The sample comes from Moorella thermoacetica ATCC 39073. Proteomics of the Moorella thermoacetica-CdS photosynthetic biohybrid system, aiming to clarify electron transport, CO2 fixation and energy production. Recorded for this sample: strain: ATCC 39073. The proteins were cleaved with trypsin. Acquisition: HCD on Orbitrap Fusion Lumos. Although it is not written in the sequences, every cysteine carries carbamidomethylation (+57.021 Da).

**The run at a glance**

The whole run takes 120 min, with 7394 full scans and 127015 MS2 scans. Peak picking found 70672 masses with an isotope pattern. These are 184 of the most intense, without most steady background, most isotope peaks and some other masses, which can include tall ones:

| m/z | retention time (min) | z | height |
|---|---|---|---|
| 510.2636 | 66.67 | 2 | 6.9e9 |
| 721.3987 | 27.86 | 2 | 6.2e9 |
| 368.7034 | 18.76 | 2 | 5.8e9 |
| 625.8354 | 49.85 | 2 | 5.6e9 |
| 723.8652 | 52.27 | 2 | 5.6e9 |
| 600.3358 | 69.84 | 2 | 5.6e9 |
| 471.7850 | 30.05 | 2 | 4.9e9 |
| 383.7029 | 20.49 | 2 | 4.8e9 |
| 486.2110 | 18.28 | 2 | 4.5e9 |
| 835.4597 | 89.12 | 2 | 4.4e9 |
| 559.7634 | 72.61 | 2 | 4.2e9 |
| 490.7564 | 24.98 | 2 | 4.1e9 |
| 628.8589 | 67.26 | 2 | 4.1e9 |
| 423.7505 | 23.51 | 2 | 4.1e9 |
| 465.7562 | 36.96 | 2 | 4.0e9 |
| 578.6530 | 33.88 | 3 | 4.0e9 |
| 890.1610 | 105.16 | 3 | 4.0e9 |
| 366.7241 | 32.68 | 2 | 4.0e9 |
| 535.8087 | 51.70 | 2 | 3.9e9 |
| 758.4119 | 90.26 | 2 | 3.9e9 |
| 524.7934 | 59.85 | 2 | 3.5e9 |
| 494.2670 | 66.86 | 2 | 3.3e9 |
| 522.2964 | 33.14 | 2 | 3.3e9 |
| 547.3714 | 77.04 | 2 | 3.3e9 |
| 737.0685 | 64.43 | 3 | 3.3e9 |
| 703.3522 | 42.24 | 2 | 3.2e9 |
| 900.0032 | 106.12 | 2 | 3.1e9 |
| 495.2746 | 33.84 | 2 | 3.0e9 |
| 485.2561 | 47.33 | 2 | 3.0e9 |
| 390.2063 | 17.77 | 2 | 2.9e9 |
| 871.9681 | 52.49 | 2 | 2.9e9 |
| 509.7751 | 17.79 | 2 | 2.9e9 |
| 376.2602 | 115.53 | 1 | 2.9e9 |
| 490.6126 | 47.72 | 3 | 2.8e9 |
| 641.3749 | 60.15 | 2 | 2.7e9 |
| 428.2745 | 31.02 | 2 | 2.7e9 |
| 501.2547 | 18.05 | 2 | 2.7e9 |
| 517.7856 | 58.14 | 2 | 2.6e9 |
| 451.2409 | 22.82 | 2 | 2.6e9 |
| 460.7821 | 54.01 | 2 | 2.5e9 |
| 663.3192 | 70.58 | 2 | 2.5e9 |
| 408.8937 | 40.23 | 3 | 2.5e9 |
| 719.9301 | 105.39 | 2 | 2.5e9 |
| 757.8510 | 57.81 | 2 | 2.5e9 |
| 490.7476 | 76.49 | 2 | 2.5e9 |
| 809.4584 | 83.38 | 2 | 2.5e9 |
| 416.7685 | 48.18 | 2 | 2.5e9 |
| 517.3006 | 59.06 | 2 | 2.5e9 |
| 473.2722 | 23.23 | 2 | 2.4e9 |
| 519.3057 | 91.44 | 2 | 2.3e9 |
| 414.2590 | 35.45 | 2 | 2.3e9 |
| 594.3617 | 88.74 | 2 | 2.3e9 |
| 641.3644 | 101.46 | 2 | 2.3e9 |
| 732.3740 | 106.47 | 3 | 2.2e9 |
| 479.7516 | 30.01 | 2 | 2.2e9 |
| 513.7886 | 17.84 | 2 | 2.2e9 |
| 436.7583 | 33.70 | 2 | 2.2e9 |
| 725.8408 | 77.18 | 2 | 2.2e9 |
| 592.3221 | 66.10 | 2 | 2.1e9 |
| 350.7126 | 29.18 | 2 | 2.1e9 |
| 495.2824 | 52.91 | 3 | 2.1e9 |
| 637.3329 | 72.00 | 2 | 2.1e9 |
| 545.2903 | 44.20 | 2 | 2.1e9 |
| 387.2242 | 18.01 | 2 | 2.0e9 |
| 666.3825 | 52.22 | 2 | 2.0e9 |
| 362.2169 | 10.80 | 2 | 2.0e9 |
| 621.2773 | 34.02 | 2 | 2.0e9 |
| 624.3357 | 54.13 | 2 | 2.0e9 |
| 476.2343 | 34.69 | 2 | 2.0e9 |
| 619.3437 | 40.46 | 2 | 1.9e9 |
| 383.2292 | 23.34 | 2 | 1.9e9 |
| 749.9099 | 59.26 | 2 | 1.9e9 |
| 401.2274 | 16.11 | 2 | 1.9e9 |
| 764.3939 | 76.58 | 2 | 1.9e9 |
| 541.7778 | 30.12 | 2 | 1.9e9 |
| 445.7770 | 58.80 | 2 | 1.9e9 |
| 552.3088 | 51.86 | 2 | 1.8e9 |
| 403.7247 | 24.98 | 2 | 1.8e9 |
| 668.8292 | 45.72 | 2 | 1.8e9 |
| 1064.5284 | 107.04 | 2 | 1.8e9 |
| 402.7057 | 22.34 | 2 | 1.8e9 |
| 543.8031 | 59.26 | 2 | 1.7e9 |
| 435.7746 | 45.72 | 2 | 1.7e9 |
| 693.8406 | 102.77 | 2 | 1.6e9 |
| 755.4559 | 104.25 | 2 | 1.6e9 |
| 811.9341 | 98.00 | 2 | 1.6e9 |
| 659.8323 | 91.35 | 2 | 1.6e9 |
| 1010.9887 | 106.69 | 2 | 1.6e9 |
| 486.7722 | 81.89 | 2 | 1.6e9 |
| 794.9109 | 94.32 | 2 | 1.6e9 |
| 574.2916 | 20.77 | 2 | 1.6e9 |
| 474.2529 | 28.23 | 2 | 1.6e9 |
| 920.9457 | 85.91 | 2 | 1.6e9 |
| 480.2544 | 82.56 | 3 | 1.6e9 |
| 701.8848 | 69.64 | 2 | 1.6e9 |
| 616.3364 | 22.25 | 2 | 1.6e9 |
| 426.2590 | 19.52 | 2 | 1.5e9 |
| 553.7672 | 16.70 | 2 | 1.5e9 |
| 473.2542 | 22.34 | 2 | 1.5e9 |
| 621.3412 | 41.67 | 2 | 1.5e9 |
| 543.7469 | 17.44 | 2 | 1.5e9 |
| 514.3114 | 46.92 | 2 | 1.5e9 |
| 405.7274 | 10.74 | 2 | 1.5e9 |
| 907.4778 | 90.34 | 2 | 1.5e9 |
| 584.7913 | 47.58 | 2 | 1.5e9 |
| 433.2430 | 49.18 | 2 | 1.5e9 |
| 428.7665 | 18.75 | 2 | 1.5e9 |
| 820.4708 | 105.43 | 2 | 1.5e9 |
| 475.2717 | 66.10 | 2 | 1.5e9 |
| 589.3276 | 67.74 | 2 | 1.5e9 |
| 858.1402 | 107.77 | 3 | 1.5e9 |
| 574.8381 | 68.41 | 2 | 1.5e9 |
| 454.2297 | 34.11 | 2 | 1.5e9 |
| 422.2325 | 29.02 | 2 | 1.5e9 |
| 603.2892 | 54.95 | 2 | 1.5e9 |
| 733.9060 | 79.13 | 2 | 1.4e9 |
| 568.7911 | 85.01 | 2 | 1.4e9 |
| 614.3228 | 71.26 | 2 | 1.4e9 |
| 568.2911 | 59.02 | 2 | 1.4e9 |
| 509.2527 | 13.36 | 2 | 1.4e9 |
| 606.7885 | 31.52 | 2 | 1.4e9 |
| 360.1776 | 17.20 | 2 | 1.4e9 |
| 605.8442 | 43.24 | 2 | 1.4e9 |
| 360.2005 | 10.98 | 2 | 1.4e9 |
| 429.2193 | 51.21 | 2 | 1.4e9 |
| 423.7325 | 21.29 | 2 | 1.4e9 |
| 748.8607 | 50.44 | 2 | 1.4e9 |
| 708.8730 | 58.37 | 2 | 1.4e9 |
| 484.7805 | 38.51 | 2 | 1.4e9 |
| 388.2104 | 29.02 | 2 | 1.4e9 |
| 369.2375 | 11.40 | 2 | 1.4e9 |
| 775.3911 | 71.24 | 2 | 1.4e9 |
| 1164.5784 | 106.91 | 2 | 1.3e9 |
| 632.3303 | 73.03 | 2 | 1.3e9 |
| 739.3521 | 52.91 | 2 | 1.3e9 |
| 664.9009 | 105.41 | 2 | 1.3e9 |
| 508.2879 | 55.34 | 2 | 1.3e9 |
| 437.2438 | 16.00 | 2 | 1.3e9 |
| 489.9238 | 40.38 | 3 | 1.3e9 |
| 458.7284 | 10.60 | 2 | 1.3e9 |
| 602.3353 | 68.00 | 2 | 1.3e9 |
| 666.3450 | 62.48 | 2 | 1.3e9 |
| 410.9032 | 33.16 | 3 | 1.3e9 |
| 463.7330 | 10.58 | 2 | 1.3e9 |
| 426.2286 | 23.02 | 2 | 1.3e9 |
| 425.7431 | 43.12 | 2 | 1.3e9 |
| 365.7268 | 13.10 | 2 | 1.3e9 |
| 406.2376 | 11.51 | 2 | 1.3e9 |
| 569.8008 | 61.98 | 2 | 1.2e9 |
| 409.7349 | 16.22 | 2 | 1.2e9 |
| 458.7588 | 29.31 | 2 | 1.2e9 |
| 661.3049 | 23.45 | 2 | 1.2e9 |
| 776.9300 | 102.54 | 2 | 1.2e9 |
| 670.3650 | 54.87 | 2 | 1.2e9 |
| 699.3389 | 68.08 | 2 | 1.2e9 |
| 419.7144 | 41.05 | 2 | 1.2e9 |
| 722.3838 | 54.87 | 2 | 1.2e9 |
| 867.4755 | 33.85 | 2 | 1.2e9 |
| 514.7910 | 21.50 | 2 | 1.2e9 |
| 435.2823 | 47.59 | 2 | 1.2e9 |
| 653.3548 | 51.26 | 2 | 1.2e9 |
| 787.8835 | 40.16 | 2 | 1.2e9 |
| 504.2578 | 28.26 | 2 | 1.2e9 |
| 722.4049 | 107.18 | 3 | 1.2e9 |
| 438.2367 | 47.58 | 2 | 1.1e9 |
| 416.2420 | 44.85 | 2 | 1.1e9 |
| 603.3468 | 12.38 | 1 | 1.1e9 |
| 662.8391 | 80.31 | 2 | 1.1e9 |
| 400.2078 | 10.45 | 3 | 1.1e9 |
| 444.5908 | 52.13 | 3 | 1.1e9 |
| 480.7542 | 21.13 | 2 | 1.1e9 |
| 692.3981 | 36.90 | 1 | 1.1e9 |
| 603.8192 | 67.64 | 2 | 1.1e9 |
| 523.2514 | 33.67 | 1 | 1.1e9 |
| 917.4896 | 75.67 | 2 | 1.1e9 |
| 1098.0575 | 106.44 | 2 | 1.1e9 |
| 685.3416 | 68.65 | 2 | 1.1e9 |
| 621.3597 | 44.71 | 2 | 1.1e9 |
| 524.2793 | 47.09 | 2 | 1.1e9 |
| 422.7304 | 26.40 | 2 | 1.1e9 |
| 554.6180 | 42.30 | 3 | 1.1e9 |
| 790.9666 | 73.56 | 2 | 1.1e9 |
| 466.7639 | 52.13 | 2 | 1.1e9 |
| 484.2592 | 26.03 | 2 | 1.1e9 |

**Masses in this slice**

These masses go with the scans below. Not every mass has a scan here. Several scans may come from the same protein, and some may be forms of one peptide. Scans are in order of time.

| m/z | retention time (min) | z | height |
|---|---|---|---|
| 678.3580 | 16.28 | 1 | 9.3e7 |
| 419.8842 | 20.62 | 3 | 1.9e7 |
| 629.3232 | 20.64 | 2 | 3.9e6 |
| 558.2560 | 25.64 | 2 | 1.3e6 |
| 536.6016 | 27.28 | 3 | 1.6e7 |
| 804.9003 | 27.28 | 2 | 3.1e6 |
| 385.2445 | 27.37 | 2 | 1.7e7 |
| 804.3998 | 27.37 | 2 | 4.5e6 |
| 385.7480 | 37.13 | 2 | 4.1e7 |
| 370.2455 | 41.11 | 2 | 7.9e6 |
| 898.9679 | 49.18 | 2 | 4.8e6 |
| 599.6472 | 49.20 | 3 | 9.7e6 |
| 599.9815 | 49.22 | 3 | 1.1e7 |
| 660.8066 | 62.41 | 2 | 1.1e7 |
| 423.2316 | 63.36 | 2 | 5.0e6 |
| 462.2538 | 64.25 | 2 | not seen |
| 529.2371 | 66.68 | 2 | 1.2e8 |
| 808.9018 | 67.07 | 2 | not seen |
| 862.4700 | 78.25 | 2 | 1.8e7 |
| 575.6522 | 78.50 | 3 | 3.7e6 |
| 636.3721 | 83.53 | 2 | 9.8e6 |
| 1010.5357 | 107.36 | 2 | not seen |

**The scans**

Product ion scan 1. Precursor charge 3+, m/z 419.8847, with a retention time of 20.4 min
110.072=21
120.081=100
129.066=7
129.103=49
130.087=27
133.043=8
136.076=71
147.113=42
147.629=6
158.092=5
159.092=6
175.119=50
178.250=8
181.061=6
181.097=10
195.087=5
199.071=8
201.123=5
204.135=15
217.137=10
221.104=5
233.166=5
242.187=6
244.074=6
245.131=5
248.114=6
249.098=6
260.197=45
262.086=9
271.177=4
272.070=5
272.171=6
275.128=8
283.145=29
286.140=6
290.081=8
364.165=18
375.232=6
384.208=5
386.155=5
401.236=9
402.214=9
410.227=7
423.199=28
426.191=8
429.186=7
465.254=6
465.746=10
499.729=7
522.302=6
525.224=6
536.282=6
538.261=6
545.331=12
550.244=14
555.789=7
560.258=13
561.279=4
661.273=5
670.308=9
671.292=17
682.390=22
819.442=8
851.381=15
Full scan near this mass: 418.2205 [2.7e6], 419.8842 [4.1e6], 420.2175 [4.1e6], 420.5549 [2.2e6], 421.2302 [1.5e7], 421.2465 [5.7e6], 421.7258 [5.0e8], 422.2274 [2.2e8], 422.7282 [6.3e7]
Fragment matches:
- 147.11: y1
- 260.20: y2
- 545.33: y5
- 682.39: y6
- 819.44: y7
- 410.23: y7++
- 555.79: y9++
- 499.73: b8++
- 129.10: y1-H2O
- 130.09: y1-NH3
- 242.19: y2-H2O
- 465.25: y8-H2O++
- 465.75: y8-NH3++
- 283.15: a2
- 195.09: HG internal
- 286.14: GID internal
- 423.20: HGID internal
- 429.19: YQH internal
- 110.07: Imm-H
- 120.08: Imm-F
- 136.08: Imm-Y
First choice: FYQHHGIDLK (firm, 99%)
From: Penicillin-binding protein 1A (Moth_1710, Q2RHS7)

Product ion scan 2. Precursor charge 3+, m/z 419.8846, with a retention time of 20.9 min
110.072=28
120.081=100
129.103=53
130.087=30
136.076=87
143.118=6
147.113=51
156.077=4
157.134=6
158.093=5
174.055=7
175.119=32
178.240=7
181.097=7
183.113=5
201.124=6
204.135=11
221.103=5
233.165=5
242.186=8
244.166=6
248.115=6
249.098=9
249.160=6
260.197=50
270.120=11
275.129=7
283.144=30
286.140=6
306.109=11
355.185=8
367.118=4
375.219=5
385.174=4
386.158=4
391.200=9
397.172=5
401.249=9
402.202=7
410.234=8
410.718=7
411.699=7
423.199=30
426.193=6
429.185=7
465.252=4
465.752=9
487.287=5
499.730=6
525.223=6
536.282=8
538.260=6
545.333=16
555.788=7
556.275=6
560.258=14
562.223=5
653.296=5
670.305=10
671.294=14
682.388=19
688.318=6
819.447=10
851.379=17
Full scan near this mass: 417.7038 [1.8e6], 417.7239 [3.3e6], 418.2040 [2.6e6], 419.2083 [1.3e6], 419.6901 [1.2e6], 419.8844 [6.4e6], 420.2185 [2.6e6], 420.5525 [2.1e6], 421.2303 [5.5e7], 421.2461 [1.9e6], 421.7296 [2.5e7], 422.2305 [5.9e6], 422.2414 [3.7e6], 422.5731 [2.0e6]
Same precursor as scan 1 and at about the same time. The peaks in common include scan 1's b8++, y1, y2, y5, y6, y7, y7++ and y9++.
Fragment matches:
- 147.11: y1
- 260.20: y2
- 375.22: y3
- 545.33: y5
- 682.39: y6
- 819.45: y7
- 410.23: y7++
- 555.79: y9++
- 499.73: b8++
- 556.28: b9++
- 129.10: y1-H2O
- 130.09: y1-NH3
- 242.19: y2-H2O
- 465.25: y8-H2O++
- 465.75: y8-NH3++
- 283.14: a2
- 286.14: GID internal
- 423.20: HGID internal
- 110.07: Imm-H
- 120.08: Imm-F
- 136.08: Imm-Y
First choice: FYQHHGIDLK (firm, 99%)
From: Penicillin-binding protein 1A (Moth_1710, Q2RHS7)

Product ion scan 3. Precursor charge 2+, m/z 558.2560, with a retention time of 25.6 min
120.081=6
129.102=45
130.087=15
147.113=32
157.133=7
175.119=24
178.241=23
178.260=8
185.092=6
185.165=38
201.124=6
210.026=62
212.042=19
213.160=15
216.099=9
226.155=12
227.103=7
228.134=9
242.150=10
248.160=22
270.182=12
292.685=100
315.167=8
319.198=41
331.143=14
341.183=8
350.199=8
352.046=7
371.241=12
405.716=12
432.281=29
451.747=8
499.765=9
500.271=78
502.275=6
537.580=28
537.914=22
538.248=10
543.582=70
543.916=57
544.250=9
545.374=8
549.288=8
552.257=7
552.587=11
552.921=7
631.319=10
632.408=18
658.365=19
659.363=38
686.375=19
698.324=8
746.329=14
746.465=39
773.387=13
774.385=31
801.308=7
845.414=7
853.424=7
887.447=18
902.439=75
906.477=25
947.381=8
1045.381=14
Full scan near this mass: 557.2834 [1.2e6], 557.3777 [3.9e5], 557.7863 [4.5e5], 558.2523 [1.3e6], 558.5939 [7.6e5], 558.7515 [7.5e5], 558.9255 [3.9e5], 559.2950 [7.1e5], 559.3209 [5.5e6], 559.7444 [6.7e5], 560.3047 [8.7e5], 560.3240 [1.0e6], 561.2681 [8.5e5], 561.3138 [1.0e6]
Fragment matches: none
First choice: no reliable match

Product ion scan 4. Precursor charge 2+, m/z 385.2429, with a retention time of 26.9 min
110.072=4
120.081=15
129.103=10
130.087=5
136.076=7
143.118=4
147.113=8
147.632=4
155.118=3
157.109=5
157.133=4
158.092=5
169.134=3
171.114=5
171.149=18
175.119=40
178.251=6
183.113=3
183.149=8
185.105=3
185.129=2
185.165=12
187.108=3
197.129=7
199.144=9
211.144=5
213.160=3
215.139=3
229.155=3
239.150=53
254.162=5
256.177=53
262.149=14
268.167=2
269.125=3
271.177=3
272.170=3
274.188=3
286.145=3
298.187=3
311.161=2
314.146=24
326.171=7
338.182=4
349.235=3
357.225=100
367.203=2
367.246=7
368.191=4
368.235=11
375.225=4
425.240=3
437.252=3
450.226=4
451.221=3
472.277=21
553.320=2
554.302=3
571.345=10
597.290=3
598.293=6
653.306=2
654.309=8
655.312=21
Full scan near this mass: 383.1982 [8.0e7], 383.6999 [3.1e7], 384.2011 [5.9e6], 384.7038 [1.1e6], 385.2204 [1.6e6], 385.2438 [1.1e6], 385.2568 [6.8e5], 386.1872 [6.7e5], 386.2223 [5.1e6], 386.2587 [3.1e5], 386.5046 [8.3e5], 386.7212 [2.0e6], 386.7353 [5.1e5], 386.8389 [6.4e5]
Fragment matches:
- 147.11: y1
- 375.23: y3
- 472.28: y4
- 571.35: y5
- 199.14: b2
- 129.10: y1-H2O
- 130.09: y1-NH3
- 171.15: a2
First choice: VVVPLDK (good, 90%)
From: Penicillin-binding protein 1A (Moth_1710, Q2RHS7)

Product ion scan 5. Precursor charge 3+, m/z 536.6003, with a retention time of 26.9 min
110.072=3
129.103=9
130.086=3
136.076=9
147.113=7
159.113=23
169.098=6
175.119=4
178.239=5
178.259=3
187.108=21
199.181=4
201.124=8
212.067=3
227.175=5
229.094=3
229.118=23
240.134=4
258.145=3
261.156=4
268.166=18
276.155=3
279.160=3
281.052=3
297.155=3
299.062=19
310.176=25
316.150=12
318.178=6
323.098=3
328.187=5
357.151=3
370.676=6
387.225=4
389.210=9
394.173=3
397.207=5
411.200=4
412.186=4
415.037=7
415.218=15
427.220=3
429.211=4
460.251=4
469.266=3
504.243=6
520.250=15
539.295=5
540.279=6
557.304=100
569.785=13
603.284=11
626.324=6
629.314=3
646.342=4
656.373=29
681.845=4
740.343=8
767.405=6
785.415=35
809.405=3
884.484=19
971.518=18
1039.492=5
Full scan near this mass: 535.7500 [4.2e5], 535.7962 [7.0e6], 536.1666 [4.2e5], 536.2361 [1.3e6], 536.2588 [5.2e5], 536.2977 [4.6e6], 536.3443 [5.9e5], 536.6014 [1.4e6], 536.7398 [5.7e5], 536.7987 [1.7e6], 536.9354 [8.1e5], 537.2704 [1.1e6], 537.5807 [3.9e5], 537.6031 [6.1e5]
Fragment matches:
- 175.12: y1
- 603.28: y5
- 740.34: y6
- 370.68: y6++
- 427.22: y7++
- 1039.49: y9
- 520.25: y9++
- 569.79: y10++
- 229.09: b2
- 357.15: b3
- 626.32: b6
- 681.85: y12-NH3++
- 212.07: b2-NH3
- 110.07: Imm-H
First choice: NNQLVGELHGEQNR (good, 90%)
From: Penicillin-binding protein 1A (Moth_1710, Q2RHS7)
Likely co-fragmented peptide: VSVEVPAAGNK, 2+, precursor 535.80. Ions: y1 147.11, b2 187.11, y2 261.16, y3 318.18, b4 415.22, y5 460.25, y6 557.30, y7 656.37, y8 785.42, y9 884.48, y10 971.52

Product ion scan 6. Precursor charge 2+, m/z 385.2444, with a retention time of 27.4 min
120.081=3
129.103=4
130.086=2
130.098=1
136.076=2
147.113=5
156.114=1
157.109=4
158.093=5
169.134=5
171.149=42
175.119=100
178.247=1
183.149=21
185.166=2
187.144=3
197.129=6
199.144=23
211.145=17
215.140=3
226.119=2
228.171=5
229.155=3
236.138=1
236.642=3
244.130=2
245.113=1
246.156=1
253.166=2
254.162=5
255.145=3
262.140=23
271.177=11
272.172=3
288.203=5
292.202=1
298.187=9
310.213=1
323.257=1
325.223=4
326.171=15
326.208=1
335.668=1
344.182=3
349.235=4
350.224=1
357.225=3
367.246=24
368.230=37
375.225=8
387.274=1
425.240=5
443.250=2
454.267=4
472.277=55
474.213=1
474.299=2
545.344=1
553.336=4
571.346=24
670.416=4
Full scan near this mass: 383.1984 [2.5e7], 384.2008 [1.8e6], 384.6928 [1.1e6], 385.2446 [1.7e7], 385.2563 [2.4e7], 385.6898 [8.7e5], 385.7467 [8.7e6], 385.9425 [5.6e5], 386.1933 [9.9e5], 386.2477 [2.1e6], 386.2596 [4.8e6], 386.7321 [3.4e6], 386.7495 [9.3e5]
Same precursor as scan 4 and at about the same time. Recurring here: that scan's b2, y1, y3, y4 and y5.
Fragment matches:
- 147.11: y1
- 262.14: y2
- 375.23: y3
- 472.28: y4
- 236.64: y4++
- 571.35: y5
- 670.42: y6
- 199.14: b2
- 129.10: y1-H2O
- 130.09: y1-NH3
- 244.13: y2-H2O
- 245.11: y2-NH3
- 454.27: y4-H2O
- 553.34: y5-H2O
- 171.15: a2
- 310.21: VPL internal
- 326.17: PLD internal
- 425.24: VPLD internal
First choice: VVVPLDK (firm, 99%)
From: Penicillin-binding protein 1A (Moth_1710, Q2RHS7)

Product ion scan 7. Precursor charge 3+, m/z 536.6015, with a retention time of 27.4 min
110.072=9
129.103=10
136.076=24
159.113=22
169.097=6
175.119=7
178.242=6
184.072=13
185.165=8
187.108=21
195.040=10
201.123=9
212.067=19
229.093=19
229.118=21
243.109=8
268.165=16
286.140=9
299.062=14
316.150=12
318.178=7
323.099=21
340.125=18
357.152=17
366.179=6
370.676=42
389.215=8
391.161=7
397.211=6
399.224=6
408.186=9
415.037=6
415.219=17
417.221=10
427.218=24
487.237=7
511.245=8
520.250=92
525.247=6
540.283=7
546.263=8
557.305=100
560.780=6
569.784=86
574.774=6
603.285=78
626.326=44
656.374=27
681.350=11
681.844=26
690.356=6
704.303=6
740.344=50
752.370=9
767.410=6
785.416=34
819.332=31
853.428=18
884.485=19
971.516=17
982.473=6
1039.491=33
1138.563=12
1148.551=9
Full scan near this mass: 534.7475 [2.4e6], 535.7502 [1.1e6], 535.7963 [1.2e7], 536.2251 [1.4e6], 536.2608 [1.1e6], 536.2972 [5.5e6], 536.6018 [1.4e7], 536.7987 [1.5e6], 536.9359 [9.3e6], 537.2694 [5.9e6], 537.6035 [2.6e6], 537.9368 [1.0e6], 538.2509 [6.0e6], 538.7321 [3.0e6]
Same precursor as scan 5 and at about the same time. Recurring here: that scan's y1, y5, y6, y6++, y7++, y9, y9++ and y10++.
Fragment matches:
- 175.12: y1
- 417.22: y3
- 546.26: y4
- 603.29: y5
- 740.34: y6
- 370.68: y6++
- 853.43: y7
- 427.22: y7++
- 982.47: y8
- 1039.49: y9
- 520.25: y9++
- 1138.56: y10
- 569.78: y10++
- 690.36: y12++
- 229.09: b2
- 357.15: b3
- 626.33: b6
- 511.25: y9-H2O++
- 560.78: y10-H2O++
- 681.35: y12-H2O++
- 681.84: y12-NH3++
- 212.07: b2-NH3
- 340.13: b3-NH3
- 243.11: NQ internal
- 286.14: VGE internal
- 399.22: LVGE internal
- 110.07: Imm-H
First choice: NNQLVGELHGEQNR (firm, 99%)
From: Penicillin-binding protein 1A (Moth_1710, Q2RHS7)
Likely co-fragmented peptide: VSVEVPAAGNK, 2+, precursor 535.80. Ions: b2 187.11, y3 318.18, y4 389.22, b4 415.22, y6 557.31, y7 656.37, y8 785.42, y9 884.49, y10 971.52

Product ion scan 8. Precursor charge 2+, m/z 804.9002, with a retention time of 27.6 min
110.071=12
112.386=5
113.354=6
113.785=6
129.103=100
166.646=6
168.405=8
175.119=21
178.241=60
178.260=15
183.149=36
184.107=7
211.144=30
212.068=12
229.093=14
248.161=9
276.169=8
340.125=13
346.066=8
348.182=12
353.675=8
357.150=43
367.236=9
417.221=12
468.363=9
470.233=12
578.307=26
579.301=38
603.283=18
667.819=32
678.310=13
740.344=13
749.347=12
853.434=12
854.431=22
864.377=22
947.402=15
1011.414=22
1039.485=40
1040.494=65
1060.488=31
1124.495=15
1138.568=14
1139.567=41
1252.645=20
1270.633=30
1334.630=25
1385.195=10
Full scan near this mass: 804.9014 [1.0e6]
Fragment matches:
- 175.12: y1
- 417.22: y3
- 603.28: y5
- 740.34: y6
- 853.43: y7
- 1039.49: y9
- 1138.57: y10
- 229.09: b2
- 357.15: b3
- 470.23: b4
- 212.07: b2-NH3
- 340.13: b3-NH3
- 110.07: Imm-H
- 854.43: y7 M+1
- 1040.49: y9 M+1
- 1139.57: y10 M+1
First choice: NNQLVGELHGEQNR picked at isotope +1 (firm, 99%)
From: Penicillin-binding protein 1A (Moth_1710, Q2RHS7)

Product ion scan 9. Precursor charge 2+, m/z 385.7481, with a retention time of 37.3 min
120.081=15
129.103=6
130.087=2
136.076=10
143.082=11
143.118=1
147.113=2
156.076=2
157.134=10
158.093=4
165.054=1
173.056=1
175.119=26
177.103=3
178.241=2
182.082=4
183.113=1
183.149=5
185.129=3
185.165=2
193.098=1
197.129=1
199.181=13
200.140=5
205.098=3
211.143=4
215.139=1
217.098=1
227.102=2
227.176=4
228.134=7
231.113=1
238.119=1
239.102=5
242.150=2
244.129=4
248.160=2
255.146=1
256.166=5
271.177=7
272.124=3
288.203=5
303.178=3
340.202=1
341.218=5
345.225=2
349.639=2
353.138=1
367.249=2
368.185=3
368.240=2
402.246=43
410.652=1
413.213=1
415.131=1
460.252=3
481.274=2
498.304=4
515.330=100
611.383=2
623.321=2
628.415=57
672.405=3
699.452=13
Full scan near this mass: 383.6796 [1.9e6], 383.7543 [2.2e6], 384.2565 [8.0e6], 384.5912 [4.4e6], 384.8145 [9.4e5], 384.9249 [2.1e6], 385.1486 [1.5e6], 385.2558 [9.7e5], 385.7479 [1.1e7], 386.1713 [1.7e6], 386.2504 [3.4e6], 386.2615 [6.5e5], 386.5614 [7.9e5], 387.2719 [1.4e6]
Fragment matches:
- 175.12: y1
- 288.20: y2
- 402.25: y3
- 515.33: y4
- 628.42: y5
- 699.45: y6
- 143.08: b2
- 256.17: b3
- 158.09: y1-NH3
- 271.18: y2-NH3
- 498.30: y4-NH3
- 611.38: y5-NH3
- 157.13: AI-CO internal
- 185.13: AI internal
- 199.18: II-CO internal
- 200.14: IN-CO internal
- 227.18: II internal
- 228.13: IN internal
- 341.22: IIN internal
First choice: AAIINLR (firm, 99%)
From: Penicillin-binding protein 1A (Moth_1710, Q2RHS7)

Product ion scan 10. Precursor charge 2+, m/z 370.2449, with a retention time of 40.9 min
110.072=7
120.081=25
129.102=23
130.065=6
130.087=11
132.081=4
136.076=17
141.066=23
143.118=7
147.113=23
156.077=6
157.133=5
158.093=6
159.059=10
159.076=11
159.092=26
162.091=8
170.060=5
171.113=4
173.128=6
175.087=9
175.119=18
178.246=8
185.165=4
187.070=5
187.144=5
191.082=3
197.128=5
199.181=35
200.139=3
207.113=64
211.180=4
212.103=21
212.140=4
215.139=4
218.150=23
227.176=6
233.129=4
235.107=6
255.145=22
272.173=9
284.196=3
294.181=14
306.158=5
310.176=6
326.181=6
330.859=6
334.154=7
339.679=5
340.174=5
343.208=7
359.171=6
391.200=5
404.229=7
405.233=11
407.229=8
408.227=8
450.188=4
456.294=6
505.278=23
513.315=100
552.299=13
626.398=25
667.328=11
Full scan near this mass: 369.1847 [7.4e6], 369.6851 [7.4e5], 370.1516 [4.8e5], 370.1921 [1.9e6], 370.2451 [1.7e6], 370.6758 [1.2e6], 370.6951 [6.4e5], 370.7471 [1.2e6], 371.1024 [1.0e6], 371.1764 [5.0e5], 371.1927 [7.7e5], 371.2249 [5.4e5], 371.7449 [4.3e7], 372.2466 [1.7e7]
Fragment matches:
- 175.12: y1
- 272.17: y2
- 343.21: y3
- 456.29: y4
- 513.32: y5
- 626.40: y6
- 227.18: b2
- 284.20: b3
- 158.09: y1-NH3
- 255.15: y2-NH3
- 326.18: y3-NH3
- 199.18: a2
First choice: LLGLAPR (firm, 99%)
From: DNA repair protein RecO (recO, Q2RKV8)

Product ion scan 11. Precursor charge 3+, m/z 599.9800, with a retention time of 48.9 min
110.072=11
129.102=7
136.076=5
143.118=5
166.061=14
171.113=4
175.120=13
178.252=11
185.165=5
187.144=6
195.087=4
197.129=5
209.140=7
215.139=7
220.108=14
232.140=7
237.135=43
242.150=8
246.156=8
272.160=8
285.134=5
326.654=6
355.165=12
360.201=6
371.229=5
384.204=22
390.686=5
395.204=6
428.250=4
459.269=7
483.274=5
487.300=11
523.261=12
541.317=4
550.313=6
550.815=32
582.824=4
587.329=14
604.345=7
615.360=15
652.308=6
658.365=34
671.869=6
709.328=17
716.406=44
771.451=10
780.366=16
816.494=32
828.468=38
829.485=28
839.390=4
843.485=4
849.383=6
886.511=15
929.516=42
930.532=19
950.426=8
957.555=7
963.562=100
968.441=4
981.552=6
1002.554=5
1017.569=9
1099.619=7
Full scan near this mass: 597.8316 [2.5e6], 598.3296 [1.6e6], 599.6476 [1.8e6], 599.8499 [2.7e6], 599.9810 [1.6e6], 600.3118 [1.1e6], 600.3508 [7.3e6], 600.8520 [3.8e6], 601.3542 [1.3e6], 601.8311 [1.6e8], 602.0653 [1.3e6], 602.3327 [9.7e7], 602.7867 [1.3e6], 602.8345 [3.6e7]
Fragment matches:
- 175.12: y1
- 246.16: y2
- 487.30: y4
- 615.36: y5
- 716.41: y6
- 829.49: y7
- 930.53: y8
- 1017.57: y9
- 195.09: b2
- 395.20: b4
- 523.26: b5
- 652.31: b6
- 326.65: b6++
- 709.33: b7
- 355.17: b7++
- 780.37: b8
- 390.69: b8++
- 968.44: b10
- 849.38: b9-H2O
- 950.43: b10-H2O
- 110.07: Imm-H
First choice: HGSIQEGASTLTQQLAR picked at isotope +1 (firm, 99%)
From: Penicillin-binding protein 1A (Moth_1710, Q2RHS7)

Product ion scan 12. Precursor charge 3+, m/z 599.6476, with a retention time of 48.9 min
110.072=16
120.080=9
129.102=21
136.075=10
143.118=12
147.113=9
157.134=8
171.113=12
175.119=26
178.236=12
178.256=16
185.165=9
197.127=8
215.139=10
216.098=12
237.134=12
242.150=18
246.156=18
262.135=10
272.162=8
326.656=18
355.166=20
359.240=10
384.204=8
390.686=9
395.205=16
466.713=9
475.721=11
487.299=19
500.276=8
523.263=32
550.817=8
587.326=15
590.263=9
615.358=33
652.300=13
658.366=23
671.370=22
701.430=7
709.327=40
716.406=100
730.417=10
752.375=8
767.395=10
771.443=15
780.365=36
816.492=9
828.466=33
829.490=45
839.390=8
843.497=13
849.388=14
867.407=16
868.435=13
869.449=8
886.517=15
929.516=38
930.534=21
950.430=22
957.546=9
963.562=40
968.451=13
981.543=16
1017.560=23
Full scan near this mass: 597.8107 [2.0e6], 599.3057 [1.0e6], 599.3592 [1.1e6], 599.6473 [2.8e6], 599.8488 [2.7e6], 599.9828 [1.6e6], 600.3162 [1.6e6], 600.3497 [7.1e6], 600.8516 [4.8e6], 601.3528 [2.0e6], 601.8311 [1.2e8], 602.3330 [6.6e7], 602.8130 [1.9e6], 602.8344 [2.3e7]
Fragment matches:
- 175.12: y1
- 246.16: y2
- 359.24: y3
- 487.30: y4
- 615.36: y5
- 716.41: y6
- 829.49: y7
- 930.53: y8
- 1017.56: y9
- 395.21: b4
- 523.26: b5
- 262.14: b5++
- 652.30: b6
- 326.66: b6++
- 709.33: b7
- 355.17: b7++
- 780.37: b8
- 390.69: b8++
- 968.45: b10
- 849.39: b9-H2O
- 950.43: b10-H2O
- 475.72: b10-H2O++
- 197.13: TL-H2O internal
- 215.14: TL internal
- 216.10: GAS internal
- 242.15: IQ internal
- 110.07: Imm-H
First choice: HGSIQEGASTLTQQLAR (firm, 99%)
From: Penicillin-binding protein 1A (Moth_1710, Q2RHS7)
Likely co-fragmented peptide: VGITGLAQVQGR, 2+, precursor 599.85. Ions: y5 587.33, y6 658.37, y7 771.44, y8 828.47, y9 929.52

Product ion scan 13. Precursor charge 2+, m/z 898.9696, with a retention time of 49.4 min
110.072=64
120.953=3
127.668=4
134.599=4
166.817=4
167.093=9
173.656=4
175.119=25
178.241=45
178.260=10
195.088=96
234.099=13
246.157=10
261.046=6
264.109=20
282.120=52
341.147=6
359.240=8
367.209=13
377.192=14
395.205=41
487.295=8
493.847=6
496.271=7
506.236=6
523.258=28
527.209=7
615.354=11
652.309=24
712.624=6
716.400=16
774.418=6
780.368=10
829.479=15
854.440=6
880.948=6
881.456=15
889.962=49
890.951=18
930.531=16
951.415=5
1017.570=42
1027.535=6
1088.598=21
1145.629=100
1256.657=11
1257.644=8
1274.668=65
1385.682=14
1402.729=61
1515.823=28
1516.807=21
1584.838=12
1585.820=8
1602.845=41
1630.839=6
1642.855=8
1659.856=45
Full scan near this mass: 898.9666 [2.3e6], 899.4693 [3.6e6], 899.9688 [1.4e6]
Same neutral mass as scan 12, in a different charge state and at about the same time. Shared peaks include scan 12's y2, y3, y4, y5, y6, y7, y8 and y9.
Fragment matches:
- 175.12: y1
- 246.16: y2
- 359.24: y3
- 487.30: y4
- 615.35: y5
- 716.40: y6
- 829.48: y7
- 930.53: y8
- 1017.57: y9
- 1088.60: y10
- 1145.63: y11
- 1274.67: y12
- 1402.73: y13
- 1515.82: y14
- 1602.85: y15
- 1659.86: y16
- 195.09: b2
- 282.12: b3
- 395.21: b4
- 523.26: b5
- 652.31: b6
- 780.37: b8
- 1256.66: y12-H2O
- 1257.64: y12-NH3
- 1385.68: y13-NH3
- 1584.84: y15-H2O
- 1585.82: y15-NH3
- 1642.86: y16-NH3
- 264.11: b3-H2O
- 377.19: b4-H2O
- 506.24: b5-NH3
- 951.42: b10-NH3
- 167.09: a2
- 367.21: a4
- 889.96: precursor-H2O++
- 110.07: Imm-H
First choice: HGSIQEGASTLTQQLAR (firm, 99%)
From: Penicillin-binding protein 1A (Moth_1710, Q2RHS7)

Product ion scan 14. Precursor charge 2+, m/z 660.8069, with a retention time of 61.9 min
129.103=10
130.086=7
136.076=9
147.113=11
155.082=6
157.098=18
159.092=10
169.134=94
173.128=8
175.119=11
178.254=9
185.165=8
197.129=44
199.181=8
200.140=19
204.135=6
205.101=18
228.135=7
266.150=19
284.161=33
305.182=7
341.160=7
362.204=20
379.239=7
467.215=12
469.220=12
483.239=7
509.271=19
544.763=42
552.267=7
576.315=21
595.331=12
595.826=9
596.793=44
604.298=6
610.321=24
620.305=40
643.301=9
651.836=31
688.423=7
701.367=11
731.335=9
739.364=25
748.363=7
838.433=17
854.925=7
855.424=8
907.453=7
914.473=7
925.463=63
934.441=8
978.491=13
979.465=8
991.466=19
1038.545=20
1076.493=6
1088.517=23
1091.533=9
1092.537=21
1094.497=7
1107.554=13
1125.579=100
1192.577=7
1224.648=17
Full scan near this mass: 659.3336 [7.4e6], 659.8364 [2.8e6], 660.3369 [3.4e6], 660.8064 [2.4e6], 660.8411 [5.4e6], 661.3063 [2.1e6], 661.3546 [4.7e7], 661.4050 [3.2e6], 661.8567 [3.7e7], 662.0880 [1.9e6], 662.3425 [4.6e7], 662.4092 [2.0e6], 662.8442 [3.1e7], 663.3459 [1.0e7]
Fragment matches:
- 147.11: y1
- 620.31: y5
- 748.36: y6
- 934.44: y7
- 991.47: y8
- 1088.52: y9
- 544.76: y9++
- 129.10: y1-H2O
- 130.09: y1-NH3
- 731.34: y6-NH3
- 205.10: a2
- 159.09: Imm-W
First choice: TMPGWQPDNFK (firm, 99%)
From: Penicillin-binding protein 1A (Moth_1710, Q2RHS7)

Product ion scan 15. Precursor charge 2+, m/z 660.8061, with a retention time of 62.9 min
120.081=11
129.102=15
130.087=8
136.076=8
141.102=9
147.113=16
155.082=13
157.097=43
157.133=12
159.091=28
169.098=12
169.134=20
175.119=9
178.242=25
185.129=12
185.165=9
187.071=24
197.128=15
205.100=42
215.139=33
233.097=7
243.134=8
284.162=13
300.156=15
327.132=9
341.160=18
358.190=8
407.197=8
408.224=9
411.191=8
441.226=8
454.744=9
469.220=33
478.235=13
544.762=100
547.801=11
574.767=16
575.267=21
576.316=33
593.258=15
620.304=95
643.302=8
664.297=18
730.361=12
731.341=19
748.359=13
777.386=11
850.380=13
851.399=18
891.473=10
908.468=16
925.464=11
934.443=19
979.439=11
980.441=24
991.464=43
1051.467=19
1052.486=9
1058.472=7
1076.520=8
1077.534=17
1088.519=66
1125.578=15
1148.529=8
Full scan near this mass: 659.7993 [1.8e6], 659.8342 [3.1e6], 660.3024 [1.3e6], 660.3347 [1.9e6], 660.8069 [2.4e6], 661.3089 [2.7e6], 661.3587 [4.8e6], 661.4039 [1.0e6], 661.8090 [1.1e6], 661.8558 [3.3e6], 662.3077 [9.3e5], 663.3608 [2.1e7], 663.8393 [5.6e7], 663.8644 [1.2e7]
Same precursor as scan 14. The peaks in common include scan 14's y1, y5, y6, y7, y8, y9 and y9++.
Fragment matches:
- 147.11: y1
- 408.22: y3
- 620.30: y5
- 748.36: y6
- 934.44: y7
- 991.46: y8
- 1088.52: y9
- 544.76: y9++
- 233.10: b2
- 129.10: y1-H2O
- 130.09: y1-NH3
- 731.34: y6-NH3
- 205.10: a2
- 155.08: PG internal
- 327.13: PDN internal
- 341.16: PGW internal
- 469.22: PGWQ internal
- 120.08: Imm-F
- 159.09: Imm-W
First choice: TMPGWQPDNFK (firm, 99%)
From: Penicillin-binding protein 1A (Moth_1710, Q2RHS7)
Likely co-fragmented peptide: EIGELIADAMEK, 2+, precursor 659.83. Ions: b2 243.13, b3 300.16, y3 407.20, y4 478.24, y5 593.26, y6 664.30, y7 777.39

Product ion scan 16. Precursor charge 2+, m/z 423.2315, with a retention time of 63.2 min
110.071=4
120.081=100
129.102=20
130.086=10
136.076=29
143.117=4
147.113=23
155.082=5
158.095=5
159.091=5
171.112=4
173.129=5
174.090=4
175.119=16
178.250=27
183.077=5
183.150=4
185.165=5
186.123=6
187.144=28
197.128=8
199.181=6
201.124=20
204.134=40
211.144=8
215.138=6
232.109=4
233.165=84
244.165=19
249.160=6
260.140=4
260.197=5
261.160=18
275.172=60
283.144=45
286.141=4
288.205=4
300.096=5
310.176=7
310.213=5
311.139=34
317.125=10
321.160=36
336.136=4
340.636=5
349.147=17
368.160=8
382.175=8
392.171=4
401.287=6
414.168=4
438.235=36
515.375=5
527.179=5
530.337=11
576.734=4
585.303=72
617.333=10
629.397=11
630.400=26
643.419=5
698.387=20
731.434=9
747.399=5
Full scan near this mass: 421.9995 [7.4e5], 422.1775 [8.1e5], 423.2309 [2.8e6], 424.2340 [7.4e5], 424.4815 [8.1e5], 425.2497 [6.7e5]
Fragment matches:
- 147.11: y1
- 204.13: y2
- 275.17: y3
- 438.24: y4
- 585.30: y5
- 698.39: y6
- 261.16: b2
- 129.10: y1-H2O
- 130.09: y1-NH3
- 186.12: y2-H2O
- 233.17: a2
- 283.14: FY-CO internal
- 311.14: FY internal
- 382.18: FYA internal
- 120.08: Imm-F
- 136.08: Imm-Y
First choice: FLFYAGK (firm, 99%)
From: DNA repair protein RecO (recO, Q2RKV8)

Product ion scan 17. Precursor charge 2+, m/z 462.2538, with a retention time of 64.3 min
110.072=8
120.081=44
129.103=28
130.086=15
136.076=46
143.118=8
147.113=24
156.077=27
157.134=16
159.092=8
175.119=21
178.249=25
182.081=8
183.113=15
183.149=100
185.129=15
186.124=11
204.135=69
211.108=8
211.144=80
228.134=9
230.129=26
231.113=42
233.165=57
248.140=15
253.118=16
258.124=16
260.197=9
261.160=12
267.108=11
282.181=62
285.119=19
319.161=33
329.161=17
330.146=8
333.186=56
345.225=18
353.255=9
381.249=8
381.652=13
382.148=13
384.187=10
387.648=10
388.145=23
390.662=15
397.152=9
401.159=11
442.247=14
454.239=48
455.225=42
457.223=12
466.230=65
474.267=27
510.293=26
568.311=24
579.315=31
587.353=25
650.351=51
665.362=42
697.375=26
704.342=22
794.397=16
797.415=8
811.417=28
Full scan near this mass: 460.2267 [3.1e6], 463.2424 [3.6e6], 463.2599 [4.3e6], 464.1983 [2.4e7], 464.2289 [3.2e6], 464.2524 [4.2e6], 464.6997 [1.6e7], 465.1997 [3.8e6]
Fragment matches:
- 147.11: y1
- 260.20: y2
- 510.29: y4
- 228.13: b2
- 129.10: y1-H2O
- 130.09: y1-NH3
- 211.11: b2-NH3
- 136.08: Imm-Y
- 159.09: Imm-W
First choice: LNWSYLK (good, 90%)
From: DNA repair protein RecO (recO, Q2RKV8)

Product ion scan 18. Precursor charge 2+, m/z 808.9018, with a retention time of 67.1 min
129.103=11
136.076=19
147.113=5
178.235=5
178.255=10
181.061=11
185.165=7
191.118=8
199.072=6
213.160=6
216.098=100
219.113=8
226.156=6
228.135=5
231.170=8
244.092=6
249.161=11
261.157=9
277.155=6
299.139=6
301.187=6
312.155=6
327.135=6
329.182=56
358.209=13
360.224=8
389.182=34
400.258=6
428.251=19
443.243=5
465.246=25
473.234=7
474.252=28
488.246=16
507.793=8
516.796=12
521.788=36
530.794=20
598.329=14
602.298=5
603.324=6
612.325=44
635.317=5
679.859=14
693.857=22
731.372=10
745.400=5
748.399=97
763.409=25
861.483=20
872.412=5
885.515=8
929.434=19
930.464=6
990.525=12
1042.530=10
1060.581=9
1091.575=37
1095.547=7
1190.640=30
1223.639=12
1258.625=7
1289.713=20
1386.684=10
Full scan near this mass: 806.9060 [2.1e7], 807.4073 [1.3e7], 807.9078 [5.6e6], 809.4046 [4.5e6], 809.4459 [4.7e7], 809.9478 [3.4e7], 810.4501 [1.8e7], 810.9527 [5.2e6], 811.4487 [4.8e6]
Fragment matches:
- 147.11: y1
- 301.19: y3
- 358.21: y4
- 473.23: y5
- 872.41: y9
- 929.43: y10
- 219.11: b2
- 129.10: y1-H2O
- 191.12: a2
First choice: AFINEIGGDNIDGPGK (good, 90%)
From: DNA repair protein RecO (recO, Q2RKV8)

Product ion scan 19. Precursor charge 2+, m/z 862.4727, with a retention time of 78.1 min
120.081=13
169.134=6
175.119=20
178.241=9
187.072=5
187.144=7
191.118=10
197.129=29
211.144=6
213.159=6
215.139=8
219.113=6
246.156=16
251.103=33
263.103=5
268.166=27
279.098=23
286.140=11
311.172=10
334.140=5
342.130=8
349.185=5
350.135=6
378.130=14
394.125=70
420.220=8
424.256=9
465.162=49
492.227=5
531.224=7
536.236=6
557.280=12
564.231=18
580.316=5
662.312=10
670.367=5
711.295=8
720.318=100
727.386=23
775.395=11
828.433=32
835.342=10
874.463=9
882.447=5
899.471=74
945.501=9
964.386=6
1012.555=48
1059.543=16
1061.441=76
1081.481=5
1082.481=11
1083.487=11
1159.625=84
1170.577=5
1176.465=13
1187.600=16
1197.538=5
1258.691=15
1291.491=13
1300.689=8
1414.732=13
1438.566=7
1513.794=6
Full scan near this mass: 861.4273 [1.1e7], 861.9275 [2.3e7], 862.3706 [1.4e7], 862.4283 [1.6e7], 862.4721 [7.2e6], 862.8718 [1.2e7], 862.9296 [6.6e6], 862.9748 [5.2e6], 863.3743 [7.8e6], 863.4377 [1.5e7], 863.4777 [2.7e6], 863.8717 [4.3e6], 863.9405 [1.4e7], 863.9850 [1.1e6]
Fragment matches:
- 175.12: y1
- 246.16: y2
- 662.31: y6
- 775.40: y7
- 874.46: y8
- 945.50: y9
- 1059.54: y10
- 1187.60: y11
- 1300.69: y12
- 1414.73: y13
- 1513.79: y14
- 211.14: b2
- 424.26: b4
- 1170.58: y11-NH3
First choice: IPVNLQNAVIATEDAR (good, 90%)
From: Penicillin-binding protein 1A (Moth_1710, Q2RHS7)
Likely co-fragmented peptide: DYDAVFIATGLHASSR, 2+, precursor 861.93. Ions: b2 279.10, y3 349.19, b3 394.13, y4 420.22, b4 465.16, y5 557.28, b5 564.23, y6 670.37, b6 711.30, y7 727.39, y8 828.43, y9 899.47, y10 1012.56, y11 1159.63, y12 1258.69

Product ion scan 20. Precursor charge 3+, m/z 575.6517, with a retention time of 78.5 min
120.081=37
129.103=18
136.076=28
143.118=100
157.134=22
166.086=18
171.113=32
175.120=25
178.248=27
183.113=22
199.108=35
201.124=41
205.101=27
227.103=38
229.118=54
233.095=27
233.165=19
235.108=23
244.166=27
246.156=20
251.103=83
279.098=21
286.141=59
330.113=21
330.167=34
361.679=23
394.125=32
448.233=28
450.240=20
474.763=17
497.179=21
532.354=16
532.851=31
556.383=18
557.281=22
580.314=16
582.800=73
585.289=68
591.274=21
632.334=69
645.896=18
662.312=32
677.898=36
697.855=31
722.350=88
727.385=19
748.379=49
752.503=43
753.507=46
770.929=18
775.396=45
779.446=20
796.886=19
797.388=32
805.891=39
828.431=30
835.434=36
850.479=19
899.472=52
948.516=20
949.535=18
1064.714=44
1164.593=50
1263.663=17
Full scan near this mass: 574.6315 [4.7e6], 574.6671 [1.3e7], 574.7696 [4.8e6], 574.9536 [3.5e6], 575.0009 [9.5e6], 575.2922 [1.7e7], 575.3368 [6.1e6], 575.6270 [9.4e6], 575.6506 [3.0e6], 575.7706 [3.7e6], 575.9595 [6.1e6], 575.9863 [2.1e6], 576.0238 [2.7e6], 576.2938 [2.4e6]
Fragment matches:
- 175.12: y1
- 246.16: y2
- 591.27: y5
- 662.31: y6
- 775.40: y7
- 779.45: b7
- 850.48: b8
First choice: IPVNLQNAVIATEDAR picked at isotope +1 (good, 90%)
From: Penicillin-binding protein 1A (Moth_1710, Q2RHS7)

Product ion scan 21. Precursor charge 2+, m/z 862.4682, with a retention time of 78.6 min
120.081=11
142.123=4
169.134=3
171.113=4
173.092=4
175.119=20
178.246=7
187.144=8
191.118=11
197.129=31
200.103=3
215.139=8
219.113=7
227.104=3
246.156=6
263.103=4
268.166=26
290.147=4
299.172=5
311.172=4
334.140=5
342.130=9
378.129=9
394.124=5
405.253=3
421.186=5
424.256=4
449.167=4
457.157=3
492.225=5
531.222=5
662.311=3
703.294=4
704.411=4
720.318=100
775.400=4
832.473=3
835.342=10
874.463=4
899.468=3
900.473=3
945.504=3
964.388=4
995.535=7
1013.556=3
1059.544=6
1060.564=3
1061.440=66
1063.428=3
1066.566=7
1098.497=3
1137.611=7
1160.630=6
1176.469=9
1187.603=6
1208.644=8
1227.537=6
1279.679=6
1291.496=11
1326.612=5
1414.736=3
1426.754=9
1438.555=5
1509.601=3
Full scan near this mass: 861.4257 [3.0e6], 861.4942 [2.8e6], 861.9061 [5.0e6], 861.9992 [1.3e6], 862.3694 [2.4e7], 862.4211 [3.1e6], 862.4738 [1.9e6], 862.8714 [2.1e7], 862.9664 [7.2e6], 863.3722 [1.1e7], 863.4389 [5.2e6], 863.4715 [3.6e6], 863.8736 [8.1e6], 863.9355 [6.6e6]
Same precursor as scan 19. Shared peaks include scan 19's y2, y6, y7, y8, y9, y10, y11 and y13.
Fragment matches:
- 175.12: y1
- 246.16: y2
- 662.31: y6
- 775.40: y7
- 874.46: y8
- 945.50: y9
- 1059.54: y10
- 1187.60: y11
- 1414.74: y13
- 424.26: b4
- 832.47: b8-H2O
First choice: IPVNLQNAVIATEDAR (good, 90%)
From: Penicillin-binding protein 1A (Moth_1710, Q2RHS7)
Likely co-fragmented peptide: LTAFDDPEDPMAMDR, 2+, precursor 862.37. Ions: b2 215.14, y2 290.15, y3 421.19, y4 492.23, y6 720.32, y7 835.34, y8 964.39, y9 1061.44, y10 1176.47, y11 1291.50, y12 1438.56, y13 1509.60

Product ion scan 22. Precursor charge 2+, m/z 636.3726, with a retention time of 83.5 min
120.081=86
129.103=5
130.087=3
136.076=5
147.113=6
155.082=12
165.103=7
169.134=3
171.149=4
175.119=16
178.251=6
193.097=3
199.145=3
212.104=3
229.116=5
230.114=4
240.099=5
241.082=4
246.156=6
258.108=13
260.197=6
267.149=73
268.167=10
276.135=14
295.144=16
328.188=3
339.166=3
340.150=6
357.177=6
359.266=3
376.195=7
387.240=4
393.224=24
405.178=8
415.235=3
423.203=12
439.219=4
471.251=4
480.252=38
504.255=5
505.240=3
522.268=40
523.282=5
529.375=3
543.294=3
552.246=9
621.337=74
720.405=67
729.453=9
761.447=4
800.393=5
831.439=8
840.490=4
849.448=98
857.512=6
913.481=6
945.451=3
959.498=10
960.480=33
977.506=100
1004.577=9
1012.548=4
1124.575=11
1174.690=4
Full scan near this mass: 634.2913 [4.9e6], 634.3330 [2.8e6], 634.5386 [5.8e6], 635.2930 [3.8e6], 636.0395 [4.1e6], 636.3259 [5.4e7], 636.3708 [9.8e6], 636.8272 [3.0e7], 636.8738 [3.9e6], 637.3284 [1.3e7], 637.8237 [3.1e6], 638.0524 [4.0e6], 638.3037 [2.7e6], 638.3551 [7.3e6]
Fragment matches:
- 147.11: y1
- 260.20: y2
- 359.27: y3
- 529.38: y5
- 729.45: y7
- 857.51: y8
- 1004.58: y9
- 1174.69: y11
- 155.08: b2
- 268.17: b3
- 415.24: b4
- 543.29: b5
- 800.39: b8
- 913.48: b9
- 1012.55: b10
- 129.10: y1-H2O
- 130.09: y1-NH3
- 840.49: y8-NH3
- 387.24: a4
- 120.08: Imm-F
First choice: PGLFQAEGIVLK (firm, 99%)
From: DNA repair protein RecO (recO, Q2RKV8)
Likely co-fragmented peptide: FFQEVVEFAR, 2+, precursor 636.32. Ions: y1 175.12, y2 246.16, b2 295.14, y3 393.22, b3 423.20, y4 522.27, b4 552.25, y5 621.34, y6 720.41, y7 849.45, y8 977.51, y9 1124.58

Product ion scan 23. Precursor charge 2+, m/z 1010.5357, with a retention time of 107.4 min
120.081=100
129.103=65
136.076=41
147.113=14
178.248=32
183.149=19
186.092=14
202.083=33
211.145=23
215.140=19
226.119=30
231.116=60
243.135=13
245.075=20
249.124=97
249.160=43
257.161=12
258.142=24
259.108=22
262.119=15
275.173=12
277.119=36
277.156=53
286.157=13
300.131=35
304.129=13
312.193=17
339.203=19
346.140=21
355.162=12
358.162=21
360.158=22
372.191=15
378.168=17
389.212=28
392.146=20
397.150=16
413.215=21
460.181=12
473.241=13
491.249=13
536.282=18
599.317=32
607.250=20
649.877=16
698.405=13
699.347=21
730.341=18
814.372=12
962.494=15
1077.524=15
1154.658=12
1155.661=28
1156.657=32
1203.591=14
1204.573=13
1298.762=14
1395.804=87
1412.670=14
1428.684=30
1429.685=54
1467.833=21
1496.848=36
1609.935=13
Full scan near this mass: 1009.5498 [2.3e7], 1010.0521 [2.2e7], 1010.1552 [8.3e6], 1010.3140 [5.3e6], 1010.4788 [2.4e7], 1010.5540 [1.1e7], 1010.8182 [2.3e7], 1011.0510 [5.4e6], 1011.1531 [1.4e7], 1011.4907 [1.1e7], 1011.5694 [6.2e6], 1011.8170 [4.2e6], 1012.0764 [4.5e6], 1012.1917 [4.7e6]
Fragment matches: none
First choice: unknown
Several fragments fit a peptide of similar m/z: EFSNFDELFTEIKPQLFEDYFNQK, 3+, precursor 1010.14. Ions: y1 147.11, y2 275.17, b2 277.12, y3 389.21, y4 536.28, y5 699.35, y6 814.37, y11 1428.68

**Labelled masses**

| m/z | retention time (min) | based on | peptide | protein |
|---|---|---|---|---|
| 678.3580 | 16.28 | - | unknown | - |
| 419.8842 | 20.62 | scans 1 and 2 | FYQHHGIDLK | Penicillin-binding protein 1A (Q2RHS7) |
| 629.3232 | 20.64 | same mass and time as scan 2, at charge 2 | FYQHHGIDLK | Penicillin-binding protein 1A (Q2RHS7) |
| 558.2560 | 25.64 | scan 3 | unknown | - |
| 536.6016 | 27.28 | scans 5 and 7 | NNQLVGELHGEQNR | Penicillin-binding protein 1A (Q2RHS7) |
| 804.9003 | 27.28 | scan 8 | NNQLVGELHGEQNR picked at isotope +1 | Penicillin-binding protein 1A (Q2RHS7) |
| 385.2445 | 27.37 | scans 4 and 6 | VVVPLDK | Penicillin-binding protein 1A (Q2RHS7) |
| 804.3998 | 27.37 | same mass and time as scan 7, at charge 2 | NNQLVGELHGEQNR | Penicillin-binding protein 1A (Q2RHS7) |
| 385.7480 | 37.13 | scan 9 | AAIINLR | Penicillin-binding protein 1A (Q2RHS7) |
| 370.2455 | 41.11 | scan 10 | LLGLAPR | recO |
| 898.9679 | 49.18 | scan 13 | HGSIQEGASTLTQQLAR | Penicillin-binding protein 1A (Q2RHS7) |
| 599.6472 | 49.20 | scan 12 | HGSIQEGASTLTQQLAR | Penicillin-binding protein 1A (Q2RHS7) |
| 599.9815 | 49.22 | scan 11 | HGSIQEGASTLTQQLAR picked at isotope +1 | Penicillin-binding protein 1A (Q2RHS7) |
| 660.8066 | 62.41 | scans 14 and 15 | TMPGWQPDNFK | Penicillin-binding protein 1A (Q2RHS7) |
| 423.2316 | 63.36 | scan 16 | FLFYAGK | recO |
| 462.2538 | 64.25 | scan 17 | LNWSYLK | recO |
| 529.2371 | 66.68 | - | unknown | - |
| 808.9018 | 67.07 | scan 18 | AFINEIGGDNIDGPGK | recO |
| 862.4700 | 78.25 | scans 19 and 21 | IPVNLQNAVIATEDAR | Penicillin-binding protein 1A (Q2RHS7) |
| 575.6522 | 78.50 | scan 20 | IPVNLQNAVIATEDAR picked at isotope +1 | Penicillin-binding protein 1A (Q2RHS7) |
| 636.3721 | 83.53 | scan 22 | PGLFQAEGIVLK | recO |
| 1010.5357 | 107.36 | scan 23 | unknown | - |

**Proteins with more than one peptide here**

- Scans 1, 2, 4, 5, 6, 7, 8, 9, 11, 12, 13, 14, 15, 19, 20 and 21: 7 peptides of Penicillin-binding protein 1A (Moth_1710, Q2RHS7). These scans cover residues 42-52, 63-109 and 114-137 of its 905 residues.
- Scans 10, 16, 17, 18 and 22: 5 peptides of DNA repair protein RecO (recO, Q2RKV8). These scans cover residues 2-13, 60-66, 143-149, 204-210 and 242-257 of its 267 residues.